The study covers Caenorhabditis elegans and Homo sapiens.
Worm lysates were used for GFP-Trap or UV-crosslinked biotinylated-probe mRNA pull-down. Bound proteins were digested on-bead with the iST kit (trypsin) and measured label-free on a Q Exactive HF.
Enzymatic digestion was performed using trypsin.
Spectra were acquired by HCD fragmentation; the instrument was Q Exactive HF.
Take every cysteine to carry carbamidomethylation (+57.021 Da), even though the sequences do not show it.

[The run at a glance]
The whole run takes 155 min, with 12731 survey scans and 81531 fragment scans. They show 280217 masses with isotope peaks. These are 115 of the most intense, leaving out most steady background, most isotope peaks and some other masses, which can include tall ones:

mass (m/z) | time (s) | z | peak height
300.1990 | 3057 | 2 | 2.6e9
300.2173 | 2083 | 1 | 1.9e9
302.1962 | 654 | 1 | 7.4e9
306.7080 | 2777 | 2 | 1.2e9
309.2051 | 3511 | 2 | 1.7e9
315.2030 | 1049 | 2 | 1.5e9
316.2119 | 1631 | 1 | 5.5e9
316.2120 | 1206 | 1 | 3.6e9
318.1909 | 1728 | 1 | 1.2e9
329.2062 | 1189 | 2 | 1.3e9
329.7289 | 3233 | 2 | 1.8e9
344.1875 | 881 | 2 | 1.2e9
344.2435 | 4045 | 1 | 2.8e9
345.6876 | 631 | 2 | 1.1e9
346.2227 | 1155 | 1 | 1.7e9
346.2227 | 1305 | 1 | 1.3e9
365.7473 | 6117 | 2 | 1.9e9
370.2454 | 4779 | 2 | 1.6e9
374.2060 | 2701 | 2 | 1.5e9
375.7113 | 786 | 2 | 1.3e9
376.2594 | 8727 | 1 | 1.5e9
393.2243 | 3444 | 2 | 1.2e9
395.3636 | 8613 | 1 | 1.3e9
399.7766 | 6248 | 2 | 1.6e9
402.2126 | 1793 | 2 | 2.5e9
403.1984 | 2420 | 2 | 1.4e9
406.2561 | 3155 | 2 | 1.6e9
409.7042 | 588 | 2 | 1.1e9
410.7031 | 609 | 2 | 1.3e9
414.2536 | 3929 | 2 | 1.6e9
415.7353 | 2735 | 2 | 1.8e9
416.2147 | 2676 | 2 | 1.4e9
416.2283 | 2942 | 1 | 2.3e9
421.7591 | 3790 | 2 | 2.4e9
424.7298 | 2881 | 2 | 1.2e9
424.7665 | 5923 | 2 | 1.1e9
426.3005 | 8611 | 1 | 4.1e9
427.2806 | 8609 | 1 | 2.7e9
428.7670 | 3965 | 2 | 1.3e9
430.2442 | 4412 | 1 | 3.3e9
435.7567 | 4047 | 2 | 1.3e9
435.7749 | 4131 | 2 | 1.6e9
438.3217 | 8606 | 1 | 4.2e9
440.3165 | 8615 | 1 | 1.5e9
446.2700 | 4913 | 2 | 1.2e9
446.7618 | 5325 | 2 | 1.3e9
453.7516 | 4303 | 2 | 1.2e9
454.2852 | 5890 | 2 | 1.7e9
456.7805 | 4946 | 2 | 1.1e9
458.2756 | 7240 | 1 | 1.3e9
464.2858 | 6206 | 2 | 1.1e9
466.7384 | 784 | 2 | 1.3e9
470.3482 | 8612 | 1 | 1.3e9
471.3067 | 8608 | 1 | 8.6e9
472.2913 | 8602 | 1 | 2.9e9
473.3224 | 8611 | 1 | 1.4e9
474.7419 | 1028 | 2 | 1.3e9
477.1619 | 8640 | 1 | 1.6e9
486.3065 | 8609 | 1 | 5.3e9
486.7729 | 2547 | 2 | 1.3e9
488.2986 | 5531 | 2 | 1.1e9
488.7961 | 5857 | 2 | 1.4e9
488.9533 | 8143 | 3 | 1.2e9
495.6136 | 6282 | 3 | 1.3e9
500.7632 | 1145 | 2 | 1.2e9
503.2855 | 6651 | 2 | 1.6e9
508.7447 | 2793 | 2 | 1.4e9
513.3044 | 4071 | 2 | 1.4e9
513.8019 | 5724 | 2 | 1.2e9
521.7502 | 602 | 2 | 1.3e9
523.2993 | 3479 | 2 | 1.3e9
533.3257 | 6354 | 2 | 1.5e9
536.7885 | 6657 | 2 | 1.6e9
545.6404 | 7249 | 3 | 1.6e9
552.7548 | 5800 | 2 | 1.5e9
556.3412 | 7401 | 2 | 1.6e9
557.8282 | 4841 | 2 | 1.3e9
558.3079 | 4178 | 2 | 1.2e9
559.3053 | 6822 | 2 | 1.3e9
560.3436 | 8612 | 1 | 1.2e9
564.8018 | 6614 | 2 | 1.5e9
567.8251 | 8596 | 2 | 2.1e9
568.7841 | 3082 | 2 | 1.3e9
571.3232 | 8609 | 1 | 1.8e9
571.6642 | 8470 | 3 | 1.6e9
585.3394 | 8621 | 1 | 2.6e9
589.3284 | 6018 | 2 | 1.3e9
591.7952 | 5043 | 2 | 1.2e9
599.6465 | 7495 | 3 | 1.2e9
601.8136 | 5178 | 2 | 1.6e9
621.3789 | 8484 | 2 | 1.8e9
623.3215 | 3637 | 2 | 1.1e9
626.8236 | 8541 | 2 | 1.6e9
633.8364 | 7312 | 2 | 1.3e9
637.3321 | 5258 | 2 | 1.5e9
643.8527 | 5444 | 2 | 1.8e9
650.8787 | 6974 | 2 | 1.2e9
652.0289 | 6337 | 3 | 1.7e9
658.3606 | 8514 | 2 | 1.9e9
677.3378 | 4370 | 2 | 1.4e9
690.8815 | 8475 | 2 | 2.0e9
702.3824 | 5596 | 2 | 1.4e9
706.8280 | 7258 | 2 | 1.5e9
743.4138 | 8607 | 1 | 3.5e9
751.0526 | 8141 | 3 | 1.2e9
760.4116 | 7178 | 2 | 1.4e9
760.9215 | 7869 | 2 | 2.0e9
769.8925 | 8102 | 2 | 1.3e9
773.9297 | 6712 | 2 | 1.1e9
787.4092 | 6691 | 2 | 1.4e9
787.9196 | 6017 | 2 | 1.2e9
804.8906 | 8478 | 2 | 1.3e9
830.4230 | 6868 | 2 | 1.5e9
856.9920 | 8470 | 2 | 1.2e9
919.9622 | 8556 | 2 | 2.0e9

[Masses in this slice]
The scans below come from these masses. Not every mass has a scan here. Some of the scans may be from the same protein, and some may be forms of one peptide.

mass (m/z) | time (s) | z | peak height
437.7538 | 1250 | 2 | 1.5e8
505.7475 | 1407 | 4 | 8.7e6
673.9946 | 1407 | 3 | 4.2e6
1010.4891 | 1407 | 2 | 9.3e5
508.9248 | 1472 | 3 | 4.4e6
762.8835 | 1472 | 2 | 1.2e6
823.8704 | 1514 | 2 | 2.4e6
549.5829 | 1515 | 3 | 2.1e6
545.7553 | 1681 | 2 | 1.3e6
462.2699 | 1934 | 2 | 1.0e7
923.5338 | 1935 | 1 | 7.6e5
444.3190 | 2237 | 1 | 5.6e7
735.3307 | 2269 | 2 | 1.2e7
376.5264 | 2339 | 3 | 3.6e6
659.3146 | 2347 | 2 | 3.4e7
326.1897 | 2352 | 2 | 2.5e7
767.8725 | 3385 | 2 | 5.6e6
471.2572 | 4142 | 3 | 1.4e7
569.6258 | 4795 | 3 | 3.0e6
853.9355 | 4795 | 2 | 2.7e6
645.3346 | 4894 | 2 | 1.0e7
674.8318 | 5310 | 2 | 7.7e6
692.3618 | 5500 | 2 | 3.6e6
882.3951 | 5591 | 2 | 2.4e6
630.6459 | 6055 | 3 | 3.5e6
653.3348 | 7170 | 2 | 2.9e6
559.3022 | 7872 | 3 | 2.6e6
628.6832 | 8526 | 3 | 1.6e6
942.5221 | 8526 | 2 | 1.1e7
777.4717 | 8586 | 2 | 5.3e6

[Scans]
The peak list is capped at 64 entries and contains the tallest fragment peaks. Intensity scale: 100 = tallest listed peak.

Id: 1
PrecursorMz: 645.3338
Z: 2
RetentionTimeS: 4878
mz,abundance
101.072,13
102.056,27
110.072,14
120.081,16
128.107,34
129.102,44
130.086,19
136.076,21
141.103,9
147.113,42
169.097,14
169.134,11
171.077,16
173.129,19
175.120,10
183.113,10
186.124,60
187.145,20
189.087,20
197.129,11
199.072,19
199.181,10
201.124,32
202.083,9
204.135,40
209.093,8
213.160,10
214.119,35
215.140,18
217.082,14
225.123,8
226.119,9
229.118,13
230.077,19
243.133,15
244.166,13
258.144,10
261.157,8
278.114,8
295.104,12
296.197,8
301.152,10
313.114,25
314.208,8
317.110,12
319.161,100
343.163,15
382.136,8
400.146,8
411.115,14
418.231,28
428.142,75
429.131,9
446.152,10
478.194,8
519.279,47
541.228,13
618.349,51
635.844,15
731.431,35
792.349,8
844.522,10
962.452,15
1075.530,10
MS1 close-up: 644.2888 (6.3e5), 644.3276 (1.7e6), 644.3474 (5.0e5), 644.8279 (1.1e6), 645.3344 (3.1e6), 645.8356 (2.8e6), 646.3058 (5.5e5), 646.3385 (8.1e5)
Interpretation: NEDSLIISSSPK, 95%
Protein: Emerin homolog 1 (emr-1, O01971)
Interpreted peaks:
m/z 147.113: y1
m/z 244.166: y2
m/z 418.231: y4
m/z 618.349: y6
m/z 731.431: y7
m/z 844.522: y8
m/z 446.152: b4
m/z 129.102: y1-H2O
m/z 130.086: y1-NH3
m/z 428.142: b4-H2O
m/z 429.131: b4-NH3
m/z 541.228: b5-H2O
m/z 296.197: SLI-H2O internal
m/z 314.208: SLI internal
m/z 102.056: immonium E

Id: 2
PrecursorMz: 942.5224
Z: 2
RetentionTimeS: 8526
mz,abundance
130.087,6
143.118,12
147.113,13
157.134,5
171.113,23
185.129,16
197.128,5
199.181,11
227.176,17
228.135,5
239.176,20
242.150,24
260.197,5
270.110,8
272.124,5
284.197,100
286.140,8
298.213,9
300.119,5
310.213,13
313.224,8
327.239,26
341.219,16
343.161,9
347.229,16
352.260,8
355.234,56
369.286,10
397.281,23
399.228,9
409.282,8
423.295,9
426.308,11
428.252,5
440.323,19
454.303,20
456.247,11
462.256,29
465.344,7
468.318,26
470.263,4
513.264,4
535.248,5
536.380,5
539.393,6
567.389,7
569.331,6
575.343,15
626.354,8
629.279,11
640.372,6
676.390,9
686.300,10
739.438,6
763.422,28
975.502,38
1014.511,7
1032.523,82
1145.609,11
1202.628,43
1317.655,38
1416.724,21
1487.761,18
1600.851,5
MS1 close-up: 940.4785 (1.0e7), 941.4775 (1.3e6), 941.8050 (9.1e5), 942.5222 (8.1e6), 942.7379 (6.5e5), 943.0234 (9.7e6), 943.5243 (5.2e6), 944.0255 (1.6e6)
Interpretation: GLILAVDGLGPDSTIDSIK, 99%
Protein: Lupus La protein (ssb-1, O01806)
Interpreted peaks:
m/z 147.113: y1
m/z 260.197: y2
m/z 347.229: y3
m/z 462.256: y4
m/z 575.343: y5
m/z 676.390: y6
m/z 763.422: y7
m/z 975.502: y9
m/z 1032.523: y10
m/z 1145.609: y11
m/z 1202.628: y12
m/z 1317.655: y13
m/z 1416.724: y14
m/z 1487.761: y15
m/z 1600.851: y16
m/z 171.113: b2
m/z 284.197: b3
m/z 397.281: b4
m/z 468.318: b5
m/z 567.389: b6
m/z 739.438: b8
m/z 130.087: y1-NH3
m/z 1014.511: y10-H2O
m/z 143.118: a2
m/z 369.286: a4
m/z 440.323: a5
m/z 539.393: a6
m/z 157.134: LA-CO internal
m/z 185.129: LA internal
m/z 199.181: LI-CO internal
m/z 227.176: LI internal
m/z 228.135: GLG internal
m/z 270.110: GPD internal
m/z 272.124: VDG internal
m/z 286.140: AVD internal
m/z 298.213: ILA internal
m/z 300.119: PDS internal
m/z 343.161: AVDG internal
m/z 399.228: LAVD internal
m/z 629.279: PDSTID internal

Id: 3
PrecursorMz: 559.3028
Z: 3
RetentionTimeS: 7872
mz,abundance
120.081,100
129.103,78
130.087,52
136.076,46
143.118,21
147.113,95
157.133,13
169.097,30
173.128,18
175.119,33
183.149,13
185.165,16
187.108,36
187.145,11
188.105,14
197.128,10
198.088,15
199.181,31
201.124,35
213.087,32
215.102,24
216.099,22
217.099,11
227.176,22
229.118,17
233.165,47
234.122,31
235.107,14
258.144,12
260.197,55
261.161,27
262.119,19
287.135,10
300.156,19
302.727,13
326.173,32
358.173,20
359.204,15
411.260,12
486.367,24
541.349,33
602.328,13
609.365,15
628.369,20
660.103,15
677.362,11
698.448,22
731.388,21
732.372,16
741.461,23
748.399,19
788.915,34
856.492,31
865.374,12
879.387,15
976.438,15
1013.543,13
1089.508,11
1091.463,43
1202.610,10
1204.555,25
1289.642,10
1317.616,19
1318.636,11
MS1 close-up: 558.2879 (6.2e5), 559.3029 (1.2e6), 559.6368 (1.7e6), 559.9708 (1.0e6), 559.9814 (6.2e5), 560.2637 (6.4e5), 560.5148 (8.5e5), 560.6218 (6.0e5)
Interpretation: VDEDSRYIPDLLLK, 99%
Protein: Small ribosomal subunit protein uS10 domain-containing protein (mrpl-48, O44159)
Interpreted peaks:
m/z 147.113: y1
m/z 260.197: y2
m/z 187.145: y3++
m/z 486.367: y4
m/z 698.448: y6
m/z 609.365: y10++
m/z 788.915: y13++
m/z 215.102: b2
m/z 865.374: b7
m/z 129.103: y1-H2O
m/z 130.087: y1-NH3
m/z 187.108: a2
m/z 326.173: IPD internal
m/z 136.076: immonium Y

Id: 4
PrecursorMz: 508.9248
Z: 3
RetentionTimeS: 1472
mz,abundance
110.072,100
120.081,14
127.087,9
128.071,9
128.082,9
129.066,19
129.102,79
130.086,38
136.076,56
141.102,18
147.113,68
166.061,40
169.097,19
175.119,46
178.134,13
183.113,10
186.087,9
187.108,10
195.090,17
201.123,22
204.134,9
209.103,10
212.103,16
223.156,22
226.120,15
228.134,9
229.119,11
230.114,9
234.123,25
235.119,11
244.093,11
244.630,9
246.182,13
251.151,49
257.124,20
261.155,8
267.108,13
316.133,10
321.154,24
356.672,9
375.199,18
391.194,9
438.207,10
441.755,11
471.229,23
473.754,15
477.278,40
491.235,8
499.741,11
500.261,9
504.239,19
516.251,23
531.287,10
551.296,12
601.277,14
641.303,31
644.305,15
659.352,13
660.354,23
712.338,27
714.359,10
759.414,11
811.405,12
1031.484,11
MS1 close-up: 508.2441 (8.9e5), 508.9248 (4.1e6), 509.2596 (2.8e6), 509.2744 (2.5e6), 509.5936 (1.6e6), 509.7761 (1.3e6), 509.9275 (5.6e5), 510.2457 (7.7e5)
Interpretation: LHGSVGYVAHENGGK, 99%
Protein: Lupus La protein (ssb-1, O01806)
Interpreted peaks:
m/z 147.113: y1
m/z 204.134: y2
m/z 261.155: y3
m/z 375.199: y4
m/z 504.239: y5
m/z 641.303: y6
m/z 321.154: y6++
m/z 712.338: y7
m/z 356.672: y7++
m/z 811.405: y8
m/z 1031.484: y10
m/z 516.251: y10++
m/z 471.229: y14+++
m/z 251.151: b2
m/z 551.296: b6
m/z 714.359: b7
m/z 129.102: y1-H2O
m/z 130.086: y1-NH3
m/z 187.108: y2-NH3
m/z 223.156: a2
m/z 209.103: AH internal
m/z 244.093: EN internal
m/z 267.108: HE internal
m/z 110.072: immonium H
m/z 136.076: immonium Y

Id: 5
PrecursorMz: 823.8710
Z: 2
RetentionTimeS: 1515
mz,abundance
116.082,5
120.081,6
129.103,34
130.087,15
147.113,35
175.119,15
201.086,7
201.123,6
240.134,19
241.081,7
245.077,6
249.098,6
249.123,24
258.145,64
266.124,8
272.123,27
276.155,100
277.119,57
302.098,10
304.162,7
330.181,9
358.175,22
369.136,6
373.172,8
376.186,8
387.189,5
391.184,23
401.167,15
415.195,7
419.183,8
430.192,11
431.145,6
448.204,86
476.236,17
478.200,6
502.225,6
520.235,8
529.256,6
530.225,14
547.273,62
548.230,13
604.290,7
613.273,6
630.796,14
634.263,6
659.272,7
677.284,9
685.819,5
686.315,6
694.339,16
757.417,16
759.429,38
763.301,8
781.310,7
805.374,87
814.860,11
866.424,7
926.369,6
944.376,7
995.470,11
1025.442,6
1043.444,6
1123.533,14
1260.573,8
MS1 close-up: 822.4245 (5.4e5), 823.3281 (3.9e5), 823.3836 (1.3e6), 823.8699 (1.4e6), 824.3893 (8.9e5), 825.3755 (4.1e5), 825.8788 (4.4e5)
Interpretation: EEQHQEYVQAEEK, 99%
Protein: SnoaL-like domain-containing protein (CELE_Y48E1C.4, Q8I0Z3)
Interpreted peaks:
m/z 147.113: y1
m/z 276.155: y2
m/z 476.236: y4
m/z 604.290: y5
m/z 866.424: y7
m/z 995.470: y8
m/z 1123.533: y9
m/z 1260.573: y10
m/z 630.796: y10++
m/z 781.310: b6
m/z 944.376: b7
m/z 1043.444: b8
m/z 129.103: y1-H2O
m/z 130.087: y1-NH3
m/z 258.145: y2-H2O
m/z 387.189: y3-H2O
m/z 685.819: y11-H2O++
m/z 686.315: y11-NH3++
m/z 241.081: b2-H2O
m/z 369.136: b3-H2O
m/z 634.263: b5-H2O
m/z 763.301: b6-H2O
m/z 926.369: b7-H2O
m/z 1025.442: b8-H2O
m/z 677.284: b11-H2O++
m/z 814.860: prec-H2O++

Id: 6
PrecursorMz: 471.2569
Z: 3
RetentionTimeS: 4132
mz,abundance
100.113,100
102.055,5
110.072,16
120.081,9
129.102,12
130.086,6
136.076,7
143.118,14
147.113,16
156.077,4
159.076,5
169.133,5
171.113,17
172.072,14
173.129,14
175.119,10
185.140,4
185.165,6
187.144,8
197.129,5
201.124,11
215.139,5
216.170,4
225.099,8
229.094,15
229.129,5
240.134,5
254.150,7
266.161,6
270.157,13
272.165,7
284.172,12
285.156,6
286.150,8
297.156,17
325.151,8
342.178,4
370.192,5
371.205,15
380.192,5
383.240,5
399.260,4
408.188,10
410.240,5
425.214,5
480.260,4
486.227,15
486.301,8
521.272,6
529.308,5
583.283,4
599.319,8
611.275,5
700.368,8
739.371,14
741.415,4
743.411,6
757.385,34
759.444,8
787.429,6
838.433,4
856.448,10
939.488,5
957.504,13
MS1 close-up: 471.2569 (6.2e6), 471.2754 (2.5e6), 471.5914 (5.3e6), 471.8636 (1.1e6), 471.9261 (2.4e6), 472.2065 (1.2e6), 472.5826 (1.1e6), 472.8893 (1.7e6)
Interpretation: LGNGLTVGTIDSHK, 99%
Protein: Peptidase M16 N-terminal domain-containing protein (ucr-2.2, Q22370)
Interpreted peaks:
m/z 147.113: y1
m/z 284.172: y2
m/z 371.205: y3
m/z 486.227: y4
m/z 599.319: y5
m/z 700.368: y6
m/z 757.385: y7
m/z 856.448: y8
m/z 957.504: y9
m/z 171.113: b2
m/z 285.156: b3
m/z 342.178: b4
m/z 129.102: y1-H2O
m/z 130.086: y1-NH3
m/z 266.161: y2-H2O
m/z 739.371: y7-H2O
m/z 370.192: y7-H2O++
m/z 939.488: y9-H2O
m/z 325.151: b4-NH3
m/z 143.118: a2
m/z 229.094: GNG internal
m/z 110.072: immonium H

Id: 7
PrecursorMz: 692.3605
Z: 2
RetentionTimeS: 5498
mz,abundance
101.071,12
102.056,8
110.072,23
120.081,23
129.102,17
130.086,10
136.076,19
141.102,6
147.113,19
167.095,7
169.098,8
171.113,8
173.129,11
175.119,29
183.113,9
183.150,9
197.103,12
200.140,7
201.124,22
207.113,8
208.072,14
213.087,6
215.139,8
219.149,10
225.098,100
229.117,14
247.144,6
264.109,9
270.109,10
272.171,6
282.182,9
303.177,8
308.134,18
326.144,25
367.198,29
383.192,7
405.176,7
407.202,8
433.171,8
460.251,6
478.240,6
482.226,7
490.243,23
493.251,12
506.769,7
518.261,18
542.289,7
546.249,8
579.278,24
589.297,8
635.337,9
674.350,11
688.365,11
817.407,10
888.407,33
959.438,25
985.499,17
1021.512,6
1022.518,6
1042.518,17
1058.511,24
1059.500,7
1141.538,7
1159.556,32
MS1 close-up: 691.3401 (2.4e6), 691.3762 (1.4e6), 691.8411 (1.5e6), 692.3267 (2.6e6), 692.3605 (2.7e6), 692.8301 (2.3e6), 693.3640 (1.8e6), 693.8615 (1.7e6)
Interpretation: IDLGPAEVESTPR, 99%
Protein: Protein TALPID3 (CELE_F26G5.1, H2KYD9)
Interpreted peaks:
m/z 175.119: y1
m/z 272.171: y2
m/z 460.251: y4
m/z 589.297: y5
m/z 688.365: y6
m/z 817.407: y7
m/z 985.499: y9
m/z 493.251: y9++
m/z 1042.518: y10
m/z 229.117: b2
m/z 201.124: a2
m/z 102.056: immonium E
Probable second peptide in the scan: SHTVAPWDWER, 2+, precursor 692.33. Ions: b2 225.098, b3 326.144, y3 490.243, y6 888.407, y7 959.438, y8 1058.511, y9 1159.556

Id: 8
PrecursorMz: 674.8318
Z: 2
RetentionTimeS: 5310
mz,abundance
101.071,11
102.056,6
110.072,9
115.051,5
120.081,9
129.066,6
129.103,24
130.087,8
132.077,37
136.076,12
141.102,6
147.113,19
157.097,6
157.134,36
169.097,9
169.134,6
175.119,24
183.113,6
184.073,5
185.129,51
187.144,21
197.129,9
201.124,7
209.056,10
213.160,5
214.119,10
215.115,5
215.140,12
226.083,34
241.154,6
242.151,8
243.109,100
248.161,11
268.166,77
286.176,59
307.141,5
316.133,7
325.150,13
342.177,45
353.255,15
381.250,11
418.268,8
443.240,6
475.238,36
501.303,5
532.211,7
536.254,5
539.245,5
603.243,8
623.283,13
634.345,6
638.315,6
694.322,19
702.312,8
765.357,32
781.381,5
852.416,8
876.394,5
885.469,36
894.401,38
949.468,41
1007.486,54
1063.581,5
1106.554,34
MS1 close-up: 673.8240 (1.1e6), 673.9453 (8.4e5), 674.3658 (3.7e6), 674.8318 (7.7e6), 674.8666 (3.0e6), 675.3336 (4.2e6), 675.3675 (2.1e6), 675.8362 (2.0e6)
Interpretation: unidentified

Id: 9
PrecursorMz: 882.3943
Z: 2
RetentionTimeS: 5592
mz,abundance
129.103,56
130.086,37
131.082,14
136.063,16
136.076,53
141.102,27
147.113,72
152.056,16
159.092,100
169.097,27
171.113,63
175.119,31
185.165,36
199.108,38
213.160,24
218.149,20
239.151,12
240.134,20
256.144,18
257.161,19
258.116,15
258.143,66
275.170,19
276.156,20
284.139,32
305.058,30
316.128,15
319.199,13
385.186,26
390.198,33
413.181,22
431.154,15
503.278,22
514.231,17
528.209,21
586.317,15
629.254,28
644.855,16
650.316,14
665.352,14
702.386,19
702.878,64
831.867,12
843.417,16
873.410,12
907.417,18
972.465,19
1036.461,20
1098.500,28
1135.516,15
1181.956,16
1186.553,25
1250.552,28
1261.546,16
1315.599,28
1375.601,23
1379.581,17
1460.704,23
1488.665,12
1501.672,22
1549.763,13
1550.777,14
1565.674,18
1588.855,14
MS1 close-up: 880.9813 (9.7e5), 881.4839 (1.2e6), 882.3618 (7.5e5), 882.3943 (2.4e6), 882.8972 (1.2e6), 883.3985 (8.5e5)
Interpretation: TPWEDVEQEM(+15.99)INEK, 99%
Protein: Histidine--tRNA ligase (hars-1, P34183)
Interpreted peaks:
m/z 147.113: y1
m/z 276.156: y2
m/z 390.198: y3
m/z 503.278: y4
m/z 650.316: y5
m/z 907.417: y7
m/z 1036.461: y8
m/z 1135.516: y9
m/z 1250.552: y10
m/z 1379.581: y11
m/z 1565.674: y12
m/z 831.867: y13++
m/z 199.108: b2
m/z 385.186: b3
m/z 514.231: b4
m/z 629.254: b5
m/z 129.103: y1-H2O
m/z 130.086: y1-NH3
m/z 258.143: y2-H2O
m/z 586.317: y5-CH4SO
m/z 843.417: y7-CH4SO
m/z 972.465: y8-CH4SO
m/z 1186.553: y10-CH4SO
m/z 1315.599: y11-CH4SO
m/z 1501.672: y12-CH4SO
m/z 171.113: a2
m/z 256.144: PW-CO internal
m/z 284.139: PW internal
m/z 316.128: WE internal
m/z 413.181: PWE internal
m/z 431.154: WED internal
m/z 528.209: PWED internal
m/z 159.092: immonium W

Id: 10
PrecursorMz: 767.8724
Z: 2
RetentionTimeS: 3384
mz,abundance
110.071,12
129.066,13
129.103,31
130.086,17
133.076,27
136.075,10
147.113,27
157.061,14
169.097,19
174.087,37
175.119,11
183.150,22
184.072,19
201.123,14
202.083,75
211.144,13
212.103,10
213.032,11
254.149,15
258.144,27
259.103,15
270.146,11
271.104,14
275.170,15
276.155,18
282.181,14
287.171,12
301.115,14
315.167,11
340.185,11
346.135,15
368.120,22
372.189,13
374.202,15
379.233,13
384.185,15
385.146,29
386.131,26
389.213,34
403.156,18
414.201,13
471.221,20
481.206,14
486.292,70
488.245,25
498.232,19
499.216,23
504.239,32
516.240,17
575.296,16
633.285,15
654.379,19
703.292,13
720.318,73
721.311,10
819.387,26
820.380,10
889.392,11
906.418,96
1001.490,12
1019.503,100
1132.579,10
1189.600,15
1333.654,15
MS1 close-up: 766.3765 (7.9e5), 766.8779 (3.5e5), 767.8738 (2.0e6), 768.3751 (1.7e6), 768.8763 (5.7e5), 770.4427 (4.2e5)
Interpretation: NSGSGIISVSEDNQK, 99%
Protein: Lupus La protein (ssb-1, O01806)
Interpreted peaks:
m/z 147.113: y1
m/z 275.170: y2
m/z 389.213: y3
m/z 504.239: y4
m/z 633.285: y5
m/z 720.318: y6
m/z 819.387: y7
m/z 906.418: y8
m/z 1019.503: y9
m/z 1132.579: y10
m/z 1189.600: y11
m/z 1333.654: y13
m/z 202.083: b2
m/z 259.103: b3
m/z 346.135: b4
m/z 403.156: b5
m/z 516.240: b6
m/z 129.103: y1-H2O
m/z 130.086: y1-NH3
m/z 258.144: y2-NH3
m/z 372.189: y3-NH3
m/z 703.292: y6-NH3
m/z 889.392: y8-NH3
m/z 1001.490: y9-H2O
m/z 184.072: b2-H2O
m/z 385.146: b5-H2O
m/z 386.131: b5-NH3
m/z 498.232: b6-H2O
m/z 499.216: b6-NH3
m/z 174.087: a2
m/z 488.245: a6
m/z 201.123: IS internal
m/z 315.167: GSGI internal

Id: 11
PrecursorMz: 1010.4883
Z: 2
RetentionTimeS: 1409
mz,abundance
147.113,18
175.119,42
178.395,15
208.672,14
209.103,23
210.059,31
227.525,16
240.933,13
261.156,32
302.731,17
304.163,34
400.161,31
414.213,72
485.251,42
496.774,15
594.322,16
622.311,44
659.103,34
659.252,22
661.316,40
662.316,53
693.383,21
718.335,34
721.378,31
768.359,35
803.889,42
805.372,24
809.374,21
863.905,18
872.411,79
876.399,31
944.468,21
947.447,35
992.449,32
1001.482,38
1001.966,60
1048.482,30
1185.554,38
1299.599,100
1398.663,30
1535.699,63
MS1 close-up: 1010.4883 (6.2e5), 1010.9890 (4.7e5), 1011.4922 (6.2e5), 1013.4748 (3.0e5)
Interpretation: IYHAHVNHTAASPSTEER, 99%
Protein: Isoform b of Glycogenin-1 (gyg-1, H2KYQ5-2)
Interpreted peaks:
m/z 175.119: y1
m/z 304.163: y2
m/z 718.335: y6
m/z 805.372: y7
m/z 876.399: y8
m/z 947.447: y9
m/z 1048.482: y10
m/z 1185.554: y11
m/z 1299.599: y12
m/z 1398.663: y13
m/z 1535.699: y14
m/z 768.359: y14++
m/z 803.889: y15++
m/z 872.411: y16++
m/z 414.213: b3
m/z 485.251: b4
m/z 622.311: b5
m/z 721.378: b6
m/z 863.905: y16-NH3++
m/z 693.383: a6
m/z 1001.482: prec-H2O++
m/z 1001.966: prec-NH3++
m/z 209.103: HA internal

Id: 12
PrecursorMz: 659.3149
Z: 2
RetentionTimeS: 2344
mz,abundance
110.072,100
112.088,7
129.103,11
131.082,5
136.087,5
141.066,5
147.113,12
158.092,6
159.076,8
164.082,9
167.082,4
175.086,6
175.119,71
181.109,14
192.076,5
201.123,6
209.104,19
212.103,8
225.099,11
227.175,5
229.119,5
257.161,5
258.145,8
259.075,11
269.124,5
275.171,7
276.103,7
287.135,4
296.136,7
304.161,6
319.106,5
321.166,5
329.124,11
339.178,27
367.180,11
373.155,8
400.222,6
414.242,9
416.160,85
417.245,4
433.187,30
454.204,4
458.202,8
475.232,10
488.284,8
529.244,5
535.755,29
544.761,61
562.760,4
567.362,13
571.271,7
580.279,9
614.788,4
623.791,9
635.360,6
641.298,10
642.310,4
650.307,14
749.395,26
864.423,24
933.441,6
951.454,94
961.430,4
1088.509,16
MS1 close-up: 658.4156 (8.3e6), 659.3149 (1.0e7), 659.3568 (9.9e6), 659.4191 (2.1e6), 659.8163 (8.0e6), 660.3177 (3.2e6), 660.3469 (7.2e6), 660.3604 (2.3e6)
Interpretation: ASAHSDNFAIER, 99%
Protein: Peptidase M16 N-terminal domain-containing protein (ucr-2.2, Q22370)
Interpreted peaks:
m/z 175.119: y1
m/z 304.161: y2
m/z 417.245: y3
m/z 488.284: y4
m/z 635.360: y5
m/z 749.395: y6
m/z 864.423: y7
m/z 951.454: y8
m/z 1088.509: y9
m/z 544.761: y9++
m/z 580.279: y10++
m/z 623.791: y11++
m/z 159.076: b2
m/z 454.204: b5
m/z 158.092: y1-NH3
m/z 287.135: y2-NH3
m/z 400.222: y3-NH3
m/z 933.441: y8-H2O
m/z 535.755: y9-H2O++
m/z 571.271: y10-H2O++
m/z 614.788: y11-H2O++
m/z 141.066: b2-H2O
m/z 212.103: b3-H2O
m/z 131.082: a2
m/z 650.307: prec-H2O++
m/z 181.109: AH-CO internal
m/z 209.104: AH internal
m/z 225.099: HS internal
m/z 296.136: SAH internal
m/z 110.072: immonium H
m/z 112.088: immonium R-NH3

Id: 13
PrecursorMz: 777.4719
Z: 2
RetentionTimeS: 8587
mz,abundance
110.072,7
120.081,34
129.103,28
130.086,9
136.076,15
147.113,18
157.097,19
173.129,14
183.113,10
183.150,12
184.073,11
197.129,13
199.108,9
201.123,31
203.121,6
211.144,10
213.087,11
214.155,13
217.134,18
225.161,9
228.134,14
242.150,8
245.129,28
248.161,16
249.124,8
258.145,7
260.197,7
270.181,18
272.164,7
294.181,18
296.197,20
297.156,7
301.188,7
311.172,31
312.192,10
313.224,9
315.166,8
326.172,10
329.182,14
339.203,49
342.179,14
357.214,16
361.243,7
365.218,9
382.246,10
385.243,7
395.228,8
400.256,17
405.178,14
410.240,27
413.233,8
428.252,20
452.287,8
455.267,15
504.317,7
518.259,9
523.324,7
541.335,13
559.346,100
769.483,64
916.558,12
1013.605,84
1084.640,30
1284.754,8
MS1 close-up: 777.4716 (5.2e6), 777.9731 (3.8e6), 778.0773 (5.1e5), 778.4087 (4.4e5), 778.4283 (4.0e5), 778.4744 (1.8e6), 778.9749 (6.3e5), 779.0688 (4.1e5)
Interpretation: GVISLAPFPLPTITK, 99%
Protein: Atypical kinase coq-8, mitochondrial (coq-8, Q18486)
Interpreted peaks:
m/z 147.113: y1
m/z 248.161: y2
m/z 361.243: y3
m/z 559.346: y5
m/z 769.483: y7
m/z 385.243: y7++
m/z 916.558: y8
m/z 1013.605: y9
m/z 1084.640: y10
m/z 1284.754: y12
m/z 157.097: b2
m/z 270.181: b3
m/z 357.214: b4
m/z 541.335: b6
m/z 130.086: y1-NH3
m/z 339.203: b4-H2O
m/z 452.287: b5-H2O
m/z 523.324: b6-H2O
m/z 129.103: a2
m/z 173.129: IS-CO internal
m/z 183.113: IS-H2O internal
m/z 183.150: PL-CO internal
m/z 199.108: PT internal
m/z 201.123: IS internal
m/z 211.144: PL internal
m/z 217.134: PF-CO internal
m/z 245.129: PF internal
m/z 294.181: LPT-H2O internal
m/z 312.192: LPT internal
m/z 342.179: PFP internal
m/z 455.267: PFPL internal
m/z 120.081: immonium F

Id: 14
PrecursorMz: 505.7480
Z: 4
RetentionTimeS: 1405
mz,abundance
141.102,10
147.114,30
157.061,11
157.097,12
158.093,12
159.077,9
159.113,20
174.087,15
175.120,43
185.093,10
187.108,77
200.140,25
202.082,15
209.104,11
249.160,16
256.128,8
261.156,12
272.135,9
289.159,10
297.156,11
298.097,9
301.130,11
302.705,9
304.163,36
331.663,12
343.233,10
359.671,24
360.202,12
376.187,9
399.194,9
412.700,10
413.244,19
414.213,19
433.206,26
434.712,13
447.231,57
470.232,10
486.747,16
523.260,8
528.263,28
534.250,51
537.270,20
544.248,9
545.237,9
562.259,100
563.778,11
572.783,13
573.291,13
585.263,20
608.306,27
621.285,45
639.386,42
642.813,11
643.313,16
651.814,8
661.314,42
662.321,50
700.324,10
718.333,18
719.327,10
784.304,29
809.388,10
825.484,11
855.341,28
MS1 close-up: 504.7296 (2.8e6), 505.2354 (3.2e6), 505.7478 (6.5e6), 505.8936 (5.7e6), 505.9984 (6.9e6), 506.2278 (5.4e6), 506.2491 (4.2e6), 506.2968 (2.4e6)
The same neutral mass as scan 11, in a different charge state and at about the same time. Recurring here: scan 11's b3, y1, y2 and y6.
Interpretation: IYHAHVNHTAASPSTEER, 99%
Protein: Isoform b of Glycogenin-1 (gyg-1, H2KYQ5-2)
Interpreted peaks:
m/z 175.120: y1
m/z 304.163: y2
m/z 433.206: y3
m/z 534.250: y4
m/z 621.285: y5
m/z 718.333: y6
m/z 359.671: y6++
m/z 414.213: b3
m/z 486.747: b8++
m/z 537.270: b9++
m/z 572.783: b10++
m/z 608.306: b11++
m/z 651.814: b12++
m/z 158.093: y1-NH3
m/z 700.324: y6-H2O
m/z 528.263: b9-H2O++
m/z 563.778: b10-H2O++
m/z 642.813: b12-H2O++
m/z 643.313: b12-NH3++
m/z 249.160: a2
m/z 256.128: ASP internal
Probable second peptide in the scan: NICHGSDAVDSANR, 3+, precursor 505.89. Ions: y3 360.202, y4 447.231, y5 562.259, b7 784.304, b8 855.341

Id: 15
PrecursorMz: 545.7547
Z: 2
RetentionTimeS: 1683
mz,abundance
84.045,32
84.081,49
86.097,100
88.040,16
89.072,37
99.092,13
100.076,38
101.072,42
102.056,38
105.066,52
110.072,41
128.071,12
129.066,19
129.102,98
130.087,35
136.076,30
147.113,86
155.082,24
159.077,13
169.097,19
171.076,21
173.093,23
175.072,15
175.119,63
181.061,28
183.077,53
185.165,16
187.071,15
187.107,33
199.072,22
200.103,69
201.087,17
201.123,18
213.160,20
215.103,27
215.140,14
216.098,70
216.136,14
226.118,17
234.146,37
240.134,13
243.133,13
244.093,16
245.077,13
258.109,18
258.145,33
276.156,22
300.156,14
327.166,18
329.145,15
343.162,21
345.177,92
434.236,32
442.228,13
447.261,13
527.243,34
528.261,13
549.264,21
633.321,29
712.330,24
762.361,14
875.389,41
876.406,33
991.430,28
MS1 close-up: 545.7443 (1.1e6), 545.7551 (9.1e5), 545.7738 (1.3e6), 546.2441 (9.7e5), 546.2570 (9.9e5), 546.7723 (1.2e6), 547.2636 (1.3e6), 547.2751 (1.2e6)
Interpretation: VDNESELER, 99%
Protein: COA8 family protein Y39B6A.34, mitochondrial (Y39B6A.34, Q8MYM9)
Interpreted peaks:
m/z 175.119: y1
m/z 633.321: y5
m/z 762.361: y6
m/z 876.406: y7
m/z 991.430: y8
m/z 215.103: b2
m/z 329.145: b3
m/z 187.107: a2
m/z 84.045: immonium E-H2O
m/z 86.097: immonium L/I
m/z 88.040: immonium D
m/z 102.056: immonium E

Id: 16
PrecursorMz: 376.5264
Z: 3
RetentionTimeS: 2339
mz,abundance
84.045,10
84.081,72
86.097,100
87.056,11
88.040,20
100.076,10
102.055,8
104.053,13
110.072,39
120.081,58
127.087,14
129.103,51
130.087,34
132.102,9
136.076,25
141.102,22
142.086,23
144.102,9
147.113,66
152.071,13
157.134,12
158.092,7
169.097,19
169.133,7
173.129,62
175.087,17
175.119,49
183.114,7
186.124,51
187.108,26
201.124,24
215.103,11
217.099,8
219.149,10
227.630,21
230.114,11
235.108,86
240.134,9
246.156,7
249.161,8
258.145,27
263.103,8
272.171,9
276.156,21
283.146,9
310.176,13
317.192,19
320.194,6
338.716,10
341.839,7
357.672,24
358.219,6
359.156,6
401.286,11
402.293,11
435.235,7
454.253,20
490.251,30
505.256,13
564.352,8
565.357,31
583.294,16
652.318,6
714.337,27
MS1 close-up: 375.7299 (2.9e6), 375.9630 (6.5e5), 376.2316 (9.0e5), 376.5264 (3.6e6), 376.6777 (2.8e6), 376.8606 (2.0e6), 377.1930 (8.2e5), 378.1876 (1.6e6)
Interpretation: NVSIMEHAAR, 99%
Protein: Large ribosomal subunit protein mL50 (mrpl-50, Q22623)
Interpreted peaks:
m/z 175.119: y1
m/z 246.156: y2
m/z 317.192: y3
m/z 454.253: y4
m/z 227.630: y4++
m/z 583.294: y5
m/z 714.337: y6
m/z 357.672: y6++
m/z 158.092: y1-NH3
m/z 87.056: a1
m/z 186.124: a2
m/z 84.045: immonium E-H2O
m/z 86.097: immonium L/I
m/z 102.055: immonium E
m/z 104.053: immonium M
m/z 110.072: immonium H

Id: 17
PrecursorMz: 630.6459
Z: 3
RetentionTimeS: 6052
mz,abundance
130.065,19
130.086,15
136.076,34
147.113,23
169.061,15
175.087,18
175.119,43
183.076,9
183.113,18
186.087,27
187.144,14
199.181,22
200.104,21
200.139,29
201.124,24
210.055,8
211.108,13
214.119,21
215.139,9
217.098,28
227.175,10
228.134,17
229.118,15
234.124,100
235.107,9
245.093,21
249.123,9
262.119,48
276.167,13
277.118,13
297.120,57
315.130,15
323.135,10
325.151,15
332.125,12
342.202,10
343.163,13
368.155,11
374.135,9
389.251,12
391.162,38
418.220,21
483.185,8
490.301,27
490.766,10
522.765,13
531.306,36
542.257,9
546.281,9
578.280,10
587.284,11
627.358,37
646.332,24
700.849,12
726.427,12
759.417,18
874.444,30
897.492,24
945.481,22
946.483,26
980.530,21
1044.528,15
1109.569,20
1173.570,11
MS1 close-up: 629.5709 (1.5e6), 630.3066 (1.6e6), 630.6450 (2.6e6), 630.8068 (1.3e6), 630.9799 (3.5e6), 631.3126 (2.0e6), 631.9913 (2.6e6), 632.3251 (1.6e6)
Interpretation: NFEVNLEM(+15.99)GNVHTLTR, 99%
Protein: Atypical kinase coq-8, mitochondrial (coq-8, Q18486)
Interpreted peaks:
m/z 175.119: y1
m/z 276.167: y2
m/z 389.251: y3
m/z 490.301: y4
m/z 627.358: y5
m/z 726.427: y6
m/z 897.492: y8
m/z 1044.528: y9
m/z 522.765: y9++
m/z 1173.570: y10
m/z 587.284: y10++
m/z 700.849: y12++
m/z 262.119: b2
m/z 391.162: b3
m/z 980.530: y9-CH4SO
m/z 490.766: y9-CH4SO++
m/z 1109.569: y10-CH4SO
m/z 578.280: y10-H2O++
m/z 245.093: b2-NH3
m/z 374.135: b3-NH3
m/z 234.124: a2
m/z 325.151: EVN-H2O internal
m/z 343.163: EVN internal

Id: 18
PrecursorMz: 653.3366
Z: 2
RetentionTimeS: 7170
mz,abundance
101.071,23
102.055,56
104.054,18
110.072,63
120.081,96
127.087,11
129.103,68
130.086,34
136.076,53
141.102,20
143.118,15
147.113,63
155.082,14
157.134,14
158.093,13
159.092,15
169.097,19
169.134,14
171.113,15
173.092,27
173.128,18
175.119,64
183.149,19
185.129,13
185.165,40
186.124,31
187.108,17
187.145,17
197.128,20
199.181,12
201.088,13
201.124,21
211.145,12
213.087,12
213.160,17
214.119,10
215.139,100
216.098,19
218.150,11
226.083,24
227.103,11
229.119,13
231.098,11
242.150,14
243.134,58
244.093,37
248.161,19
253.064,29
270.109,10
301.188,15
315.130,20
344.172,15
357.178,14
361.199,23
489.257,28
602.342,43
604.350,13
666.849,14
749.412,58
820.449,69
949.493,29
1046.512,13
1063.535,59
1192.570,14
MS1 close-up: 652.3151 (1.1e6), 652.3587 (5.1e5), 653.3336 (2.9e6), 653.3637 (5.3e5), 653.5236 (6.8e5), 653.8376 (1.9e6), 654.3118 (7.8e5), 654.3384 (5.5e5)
Interpretation: LENEAFLQWR, 99%
Protein: Large subunit GTPase 1 homolog (C53H9.2, O01826)
Interpreted peaks:
m/z 175.119: y1
m/z 361.199: y2
m/z 489.257: y3
m/z 602.342: y4
m/z 749.412: y5
m/z 820.449: y6
m/z 949.493: y7
m/z 1063.535: y8
m/z 1192.570: y9
m/z 243.134: b2
m/z 357.178: b3
m/z 158.093: y1-NH3
m/z 344.172: y2-NH3
m/z 1046.512: y8-NH3
m/z 215.139: a2
m/z 173.092: EA-CO internal
m/z 201.088: EA internal
m/z 216.098: EN-CO internal
m/z 226.083: EN-H2O internal
m/z 242.150: LQ internal
m/z 244.093: EN internal
m/z 315.130: NEA internal
m/z 101.071: immonium Q
m/z 102.055: immonium E
m/z 120.081: immonium F
m/z 159.092: immonium W

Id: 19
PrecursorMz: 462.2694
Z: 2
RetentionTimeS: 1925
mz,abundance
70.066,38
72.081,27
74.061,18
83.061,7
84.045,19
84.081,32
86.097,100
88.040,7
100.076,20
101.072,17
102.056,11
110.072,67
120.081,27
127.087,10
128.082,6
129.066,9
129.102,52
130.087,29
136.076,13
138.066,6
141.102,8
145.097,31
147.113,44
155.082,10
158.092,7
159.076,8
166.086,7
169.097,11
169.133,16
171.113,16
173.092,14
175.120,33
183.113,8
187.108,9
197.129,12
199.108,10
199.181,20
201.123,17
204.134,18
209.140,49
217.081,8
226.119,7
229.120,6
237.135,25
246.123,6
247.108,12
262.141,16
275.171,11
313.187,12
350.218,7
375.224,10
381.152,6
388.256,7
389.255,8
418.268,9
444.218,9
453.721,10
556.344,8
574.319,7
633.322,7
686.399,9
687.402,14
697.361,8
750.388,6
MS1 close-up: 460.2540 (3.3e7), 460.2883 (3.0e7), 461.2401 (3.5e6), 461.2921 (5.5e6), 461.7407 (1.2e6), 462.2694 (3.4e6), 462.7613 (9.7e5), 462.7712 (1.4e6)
Interpretation: HVIAQLDK, 98%
Protein: Uncharacterized protein T05G5.5 (T05G5.5, P34558)
Interpreted peaks:
m/z 147.113: y1
m/z 262.141: y2
m/z 375.224: y3
m/z 574.319: y5
m/z 687.402: y6
m/z 237.135: b2
m/z 350.218: b3
m/z 129.102: y1-H2O
m/z 130.087: y1-NH3
m/z 209.140: a2
m/z 313.187: IAQ internal
m/z 72.081: immonium V
m/z 84.045: immonium Q-NH3
m/z 84.081: immonium K-NH3
m/z 86.097: immonium L/I
m/z 88.040: immonium D
m/z 101.072: immonium Q
m/z 110.072: immonium H

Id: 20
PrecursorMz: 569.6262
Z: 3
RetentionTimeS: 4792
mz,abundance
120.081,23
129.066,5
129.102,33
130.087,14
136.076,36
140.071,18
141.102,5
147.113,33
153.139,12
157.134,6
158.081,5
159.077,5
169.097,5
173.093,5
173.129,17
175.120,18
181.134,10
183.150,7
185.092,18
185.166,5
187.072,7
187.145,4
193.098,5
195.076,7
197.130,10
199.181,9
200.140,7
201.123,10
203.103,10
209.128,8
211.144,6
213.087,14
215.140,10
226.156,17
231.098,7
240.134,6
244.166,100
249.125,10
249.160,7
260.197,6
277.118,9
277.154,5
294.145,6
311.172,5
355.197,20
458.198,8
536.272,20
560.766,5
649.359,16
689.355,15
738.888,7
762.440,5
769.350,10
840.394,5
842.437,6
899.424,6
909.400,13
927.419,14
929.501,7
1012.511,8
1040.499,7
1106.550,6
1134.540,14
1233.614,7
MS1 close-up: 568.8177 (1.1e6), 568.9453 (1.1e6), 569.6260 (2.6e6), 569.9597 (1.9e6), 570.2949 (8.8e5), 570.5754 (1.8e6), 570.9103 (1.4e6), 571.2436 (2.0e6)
Interpretation: ETVGERDASLLYEPK, 99%
Protein: Small ribosomal subunit protein uS10 domain-containing protein (mrpl-48, O44159)
Interpreted peaks:
m/z 147.113: y1
m/z 244.166: y2
m/z 536.272: y4
m/z 649.359: y5
m/z 762.440: y6
m/z 689.355: y12++
m/z 738.888: y13++
m/z 231.098: b2
m/z 129.102: y1-H2O
m/z 130.087: y1-NH3
m/z 226.156: y2-H2O
m/z 355.197: y3-H2O
m/z 213.087: b2-H2O
m/z 769.350: b7-H2O
m/z 927.419: b9-H2O
m/z 1040.499: b10-H2O
m/z 203.103: a2
m/z 159.077: AS internal
m/z 173.129: TV-CO internal
m/z 187.072: GE internal
m/z 201.123: TV internal
m/z 249.160: LY-CO internal
m/z 277.154: LY internal
m/z 458.198: GERD internal
m/z 136.076: immonium Y

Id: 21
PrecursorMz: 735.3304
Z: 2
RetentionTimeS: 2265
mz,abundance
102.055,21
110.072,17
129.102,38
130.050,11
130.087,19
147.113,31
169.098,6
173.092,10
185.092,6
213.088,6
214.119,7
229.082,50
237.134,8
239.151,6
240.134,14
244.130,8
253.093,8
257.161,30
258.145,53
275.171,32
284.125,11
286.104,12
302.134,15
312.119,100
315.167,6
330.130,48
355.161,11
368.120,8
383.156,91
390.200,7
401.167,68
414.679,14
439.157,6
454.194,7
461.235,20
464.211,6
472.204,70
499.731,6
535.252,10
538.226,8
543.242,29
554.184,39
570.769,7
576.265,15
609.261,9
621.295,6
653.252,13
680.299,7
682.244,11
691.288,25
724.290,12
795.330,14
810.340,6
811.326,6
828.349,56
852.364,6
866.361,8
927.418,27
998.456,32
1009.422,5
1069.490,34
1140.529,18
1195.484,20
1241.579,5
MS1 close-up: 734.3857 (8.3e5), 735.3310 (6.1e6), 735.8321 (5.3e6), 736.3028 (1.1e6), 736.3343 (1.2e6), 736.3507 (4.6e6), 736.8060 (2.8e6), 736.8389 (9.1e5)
Interpretation: (+42.01)-GETAAAVHDDADQK, 99%
Protein: Lupus La protein (ssb-1, O01806)
Interpreted peaks:
m/z 147.113: y1
m/z 275.171: y2
m/z 390.200: y3
m/z 461.235: y4
m/z 576.265: y5
m/z 691.288: y6
m/z 828.349: y7
m/z 414.679: y7++
m/z 927.418: y8
m/z 464.211: y8++
m/z 998.456: y9
m/z 499.731: y9++
m/z 1069.490: y10
m/z 535.252: y10++
m/z 1140.529: y11
m/z 570.769: y11++
m/z 1241.579: y12
m/z 621.295: y12++
m/z 229.082: b2
m/z 330.130: b3
m/z 401.167: b4
m/z 472.204: b5
m/z 543.242: b6
m/z 1009.422: b10
m/z 1195.484: b12
m/z 129.102: y1-H2O
m/z 130.087: y1-NH3
m/z 257.161: y2-H2O
m/z 258.145: y2-NH3
m/z 810.340: y7-H2O
m/z 811.326: y7-NH3
m/z 312.119: b3-H2O
m/z 383.156: b4-H2O
m/z 454.194: b5-H2O
m/z 302.134: a3
m/z 173.092: TA internal
m/z 214.119: AAA internal
m/z 237.134: VH internal
m/z 244.130: TAA internal
m/z 253.093: HD internal
m/z 315.167: TAAA internal
m/z 368.120: HDD internal
m/z 439.157: HDDA internal
m/z 102.055: immonium E
m/z 110.072: immonium H

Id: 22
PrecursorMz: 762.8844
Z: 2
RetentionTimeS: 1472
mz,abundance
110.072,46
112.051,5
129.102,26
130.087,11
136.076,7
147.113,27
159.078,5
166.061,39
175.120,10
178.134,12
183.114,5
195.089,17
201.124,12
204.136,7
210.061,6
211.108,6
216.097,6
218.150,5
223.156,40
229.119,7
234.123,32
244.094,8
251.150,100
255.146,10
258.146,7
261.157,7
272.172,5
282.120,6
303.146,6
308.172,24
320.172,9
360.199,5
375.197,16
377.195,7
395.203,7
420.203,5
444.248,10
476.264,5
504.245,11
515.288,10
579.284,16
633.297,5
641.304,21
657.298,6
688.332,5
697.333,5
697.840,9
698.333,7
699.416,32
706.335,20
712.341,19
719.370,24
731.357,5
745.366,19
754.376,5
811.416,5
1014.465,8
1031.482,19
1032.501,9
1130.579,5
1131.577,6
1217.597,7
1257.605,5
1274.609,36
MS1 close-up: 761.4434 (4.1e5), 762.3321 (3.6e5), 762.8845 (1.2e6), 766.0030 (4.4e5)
The same neutral mass as scan 4, in a different charge state and at about the same time. Shared peaks include scan 4's y2, y3, y4, y5, y6, y7, y8 and y10.
Interpretation: LHGSVGYVAHENGGK, 99%
Protein: Lupus La protein (ssb-1, O01806)
Interpreted peaks:
m/z 147.113: y1
m/z 204.136: y2
m/z 261.157: y3
m/z 375.197: y4
m/z 504.245: y5
m/z 641.304: y6
m/z 712.341: y7
m/z 811.416: y8
m/z 1031.482: y10
m/z 1130.579: y11
m/z 1217.597: y12
m/z 1274.609: y13
m/z 706.335: y14++
m/z 251.150: b2
m/z 308.172: b3
m/z 395.203: b4
m/z 129.102: y1-H2O
m/z 130.087: y1-NH3
m/z 1014.465: y10-NH3
m/z 1257.605: y13-NH3
m/z 697.333: y14-H2O++
m/z 377.195: b4-H2O
m/z 476.264: b5-H2O
m/z 223.156: a2
m/z 754.376: prec-NH3++
m/z 195.089: HG internal
m/z 216.097: EN-CO internal
m/z 244.094: EN internal
m/z 282.120: HGS internal
m/z 110.072: immonium H
m/z 136.076: immonium Y
m/z 697.840: y14-H2O++ 13C
m/z 1131.577: y11 13C

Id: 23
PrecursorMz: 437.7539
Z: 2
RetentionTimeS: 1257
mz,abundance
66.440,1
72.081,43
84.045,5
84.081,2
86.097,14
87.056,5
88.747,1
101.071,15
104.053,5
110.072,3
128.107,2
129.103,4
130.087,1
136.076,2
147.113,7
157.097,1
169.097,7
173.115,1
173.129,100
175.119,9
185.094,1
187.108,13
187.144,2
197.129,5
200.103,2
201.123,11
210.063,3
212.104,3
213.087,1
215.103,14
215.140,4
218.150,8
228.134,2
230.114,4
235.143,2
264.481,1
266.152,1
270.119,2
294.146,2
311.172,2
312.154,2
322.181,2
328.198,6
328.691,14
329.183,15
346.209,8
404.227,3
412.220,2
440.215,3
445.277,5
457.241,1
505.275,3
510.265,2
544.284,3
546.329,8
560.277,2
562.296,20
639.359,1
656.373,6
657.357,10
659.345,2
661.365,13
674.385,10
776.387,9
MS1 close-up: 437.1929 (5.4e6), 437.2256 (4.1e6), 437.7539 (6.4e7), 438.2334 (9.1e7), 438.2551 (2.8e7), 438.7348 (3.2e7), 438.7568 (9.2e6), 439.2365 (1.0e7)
Interpretation: TVQEKAAK, 30%; something unlisted, 70%
Protein: Pleckstrin homology domain-containing family H member 1 (PLEKHH1, Q9ULM0, Homo sapiens), if the peptide is right
Interpreted peaks:
m/z 147.113: y1
m/z 218.150: y2
m/z 546.329: y5
m/z 674.385: y6
m/z 201.123: b2
m/z 329.183: b3
m/z 657.357: b6
m/z 129.103: y1-H2O
m/z 130.087: y1-NH3
m/z 656.373: y6-H2O
m/z 328.691: y6-H2O++
m/z 311.172: b3-H2O
m/z 312.154: b3-NH3
m/z 440.215: b4-H2O
m/z 173.129: a2
m/z 228.134: VQ internal
m/z 457.241: QEKA internal
m/z 72.081: immonium V
m/z 84.045: immonium E-H2O
m/z 84.081: immonium K-NH3
m/z 101.071: immonium Q

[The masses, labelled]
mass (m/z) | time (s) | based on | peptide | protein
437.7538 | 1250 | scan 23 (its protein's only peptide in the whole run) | TVQEKAAK (only a guess) | PLEKHH1, if the peptide is right (rests on one peptide)
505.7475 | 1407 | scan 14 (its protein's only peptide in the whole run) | IYHAHVNHTAASPSTEER | gyg-1 (rests on one peptide)
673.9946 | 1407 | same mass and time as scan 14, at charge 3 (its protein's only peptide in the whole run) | IYHAHVNHTAASPSTEER | gyg-1 (rests on one peptide)
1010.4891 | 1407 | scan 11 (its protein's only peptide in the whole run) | IYHAHVNHTAASPSTEER | gyg-1 (rests on one peptide)
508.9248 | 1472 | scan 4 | LHGSVGYVAHENGGK | ssb-1
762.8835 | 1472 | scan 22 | LHGSVGYVAHENGGK | ssb-1
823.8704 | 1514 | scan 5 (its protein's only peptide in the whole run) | EEQHQEYVQAEEK | SnoaL-like domain-containing protein (Q8I0Z3) (rests on one peptide)
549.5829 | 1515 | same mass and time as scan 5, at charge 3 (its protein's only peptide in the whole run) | EEQHQEYVQAEEK | SnoaL-like domain-containing protein (Q8I0Z3) (rests on one peptide)
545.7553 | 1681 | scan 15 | VDNESELER | Y39B6A.34
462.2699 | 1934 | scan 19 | HVIAQLDK | T05G5.5
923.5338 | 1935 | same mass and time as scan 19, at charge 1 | HVIAQLDK | T05G5.5
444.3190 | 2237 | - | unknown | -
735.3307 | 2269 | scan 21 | (+42.01)-GETAAAVHDDADQK | ssb-1
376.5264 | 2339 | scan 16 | NVSIMEHAAR | mrpl-50
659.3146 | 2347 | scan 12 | ASAHSDNFAIER | ucr-2.2
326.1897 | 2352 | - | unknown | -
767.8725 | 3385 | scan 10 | NSGSGIISVSEDNQK | ssb-1
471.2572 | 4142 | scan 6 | LGNGLTVGTIDSHK | ucr-2.2
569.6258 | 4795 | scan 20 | ETVGERDASLLYEPK | mrpl-48
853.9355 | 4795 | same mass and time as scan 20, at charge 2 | ETVGERDASLLYEPK | mrpl-48
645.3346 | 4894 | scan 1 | NEDSLIISSSPK | emr-1
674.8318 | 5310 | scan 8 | unknown | -
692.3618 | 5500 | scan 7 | IDLGPAEVESTPR | Protein TALPID3 (H2KYD9)
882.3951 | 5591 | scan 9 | TPWEDVEQEM(+15.99)INEK | hars-1
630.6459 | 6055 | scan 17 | NFEVNLEM(+15.99)GNVHTLTR | coq-8
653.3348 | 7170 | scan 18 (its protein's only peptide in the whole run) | LENEAFLQWR | C53H9.2 (rests on one peptide)
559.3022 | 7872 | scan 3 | VDEDSRYIPDLLLK | mrpl-48
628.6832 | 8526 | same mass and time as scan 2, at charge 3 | GLILAVDGLGPDSTIDSIK | ssb-1
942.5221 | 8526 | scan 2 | GLILAVDGLGPDSTIDSIK | ssb-1
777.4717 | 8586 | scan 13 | GVISLAPFPLPTITK | coq-8

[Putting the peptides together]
- Scans 2, 4, 10, 21 and 22: 4 peptides of Lupus La protein (ssb-1, O01806). These scans cover residues 2-15, 73-87, 230-248 and 253-267 of its 396 residues.
- Scans 3 and 20: 2 peptides of Small ribosomal subunit protein uS10 domain-containing protein (mrpl-48, O44159). These scans cover residues 24-38 and 152-165 of its 186 residues.
- Scans 6 and 12: 2 peptides of Peptidase M16 N-terminal domain-containing protein (ucr-2.2, Q22370). These scans cover residues 27-40 and 360-371 of its 422 residues.
- Scans 13 and 17: 2 peptides of Atypical kinase coq-8, mitochondrial (coq-8, Q18486). These scans cover residues 147-161 and 285-300 of its 755 residues.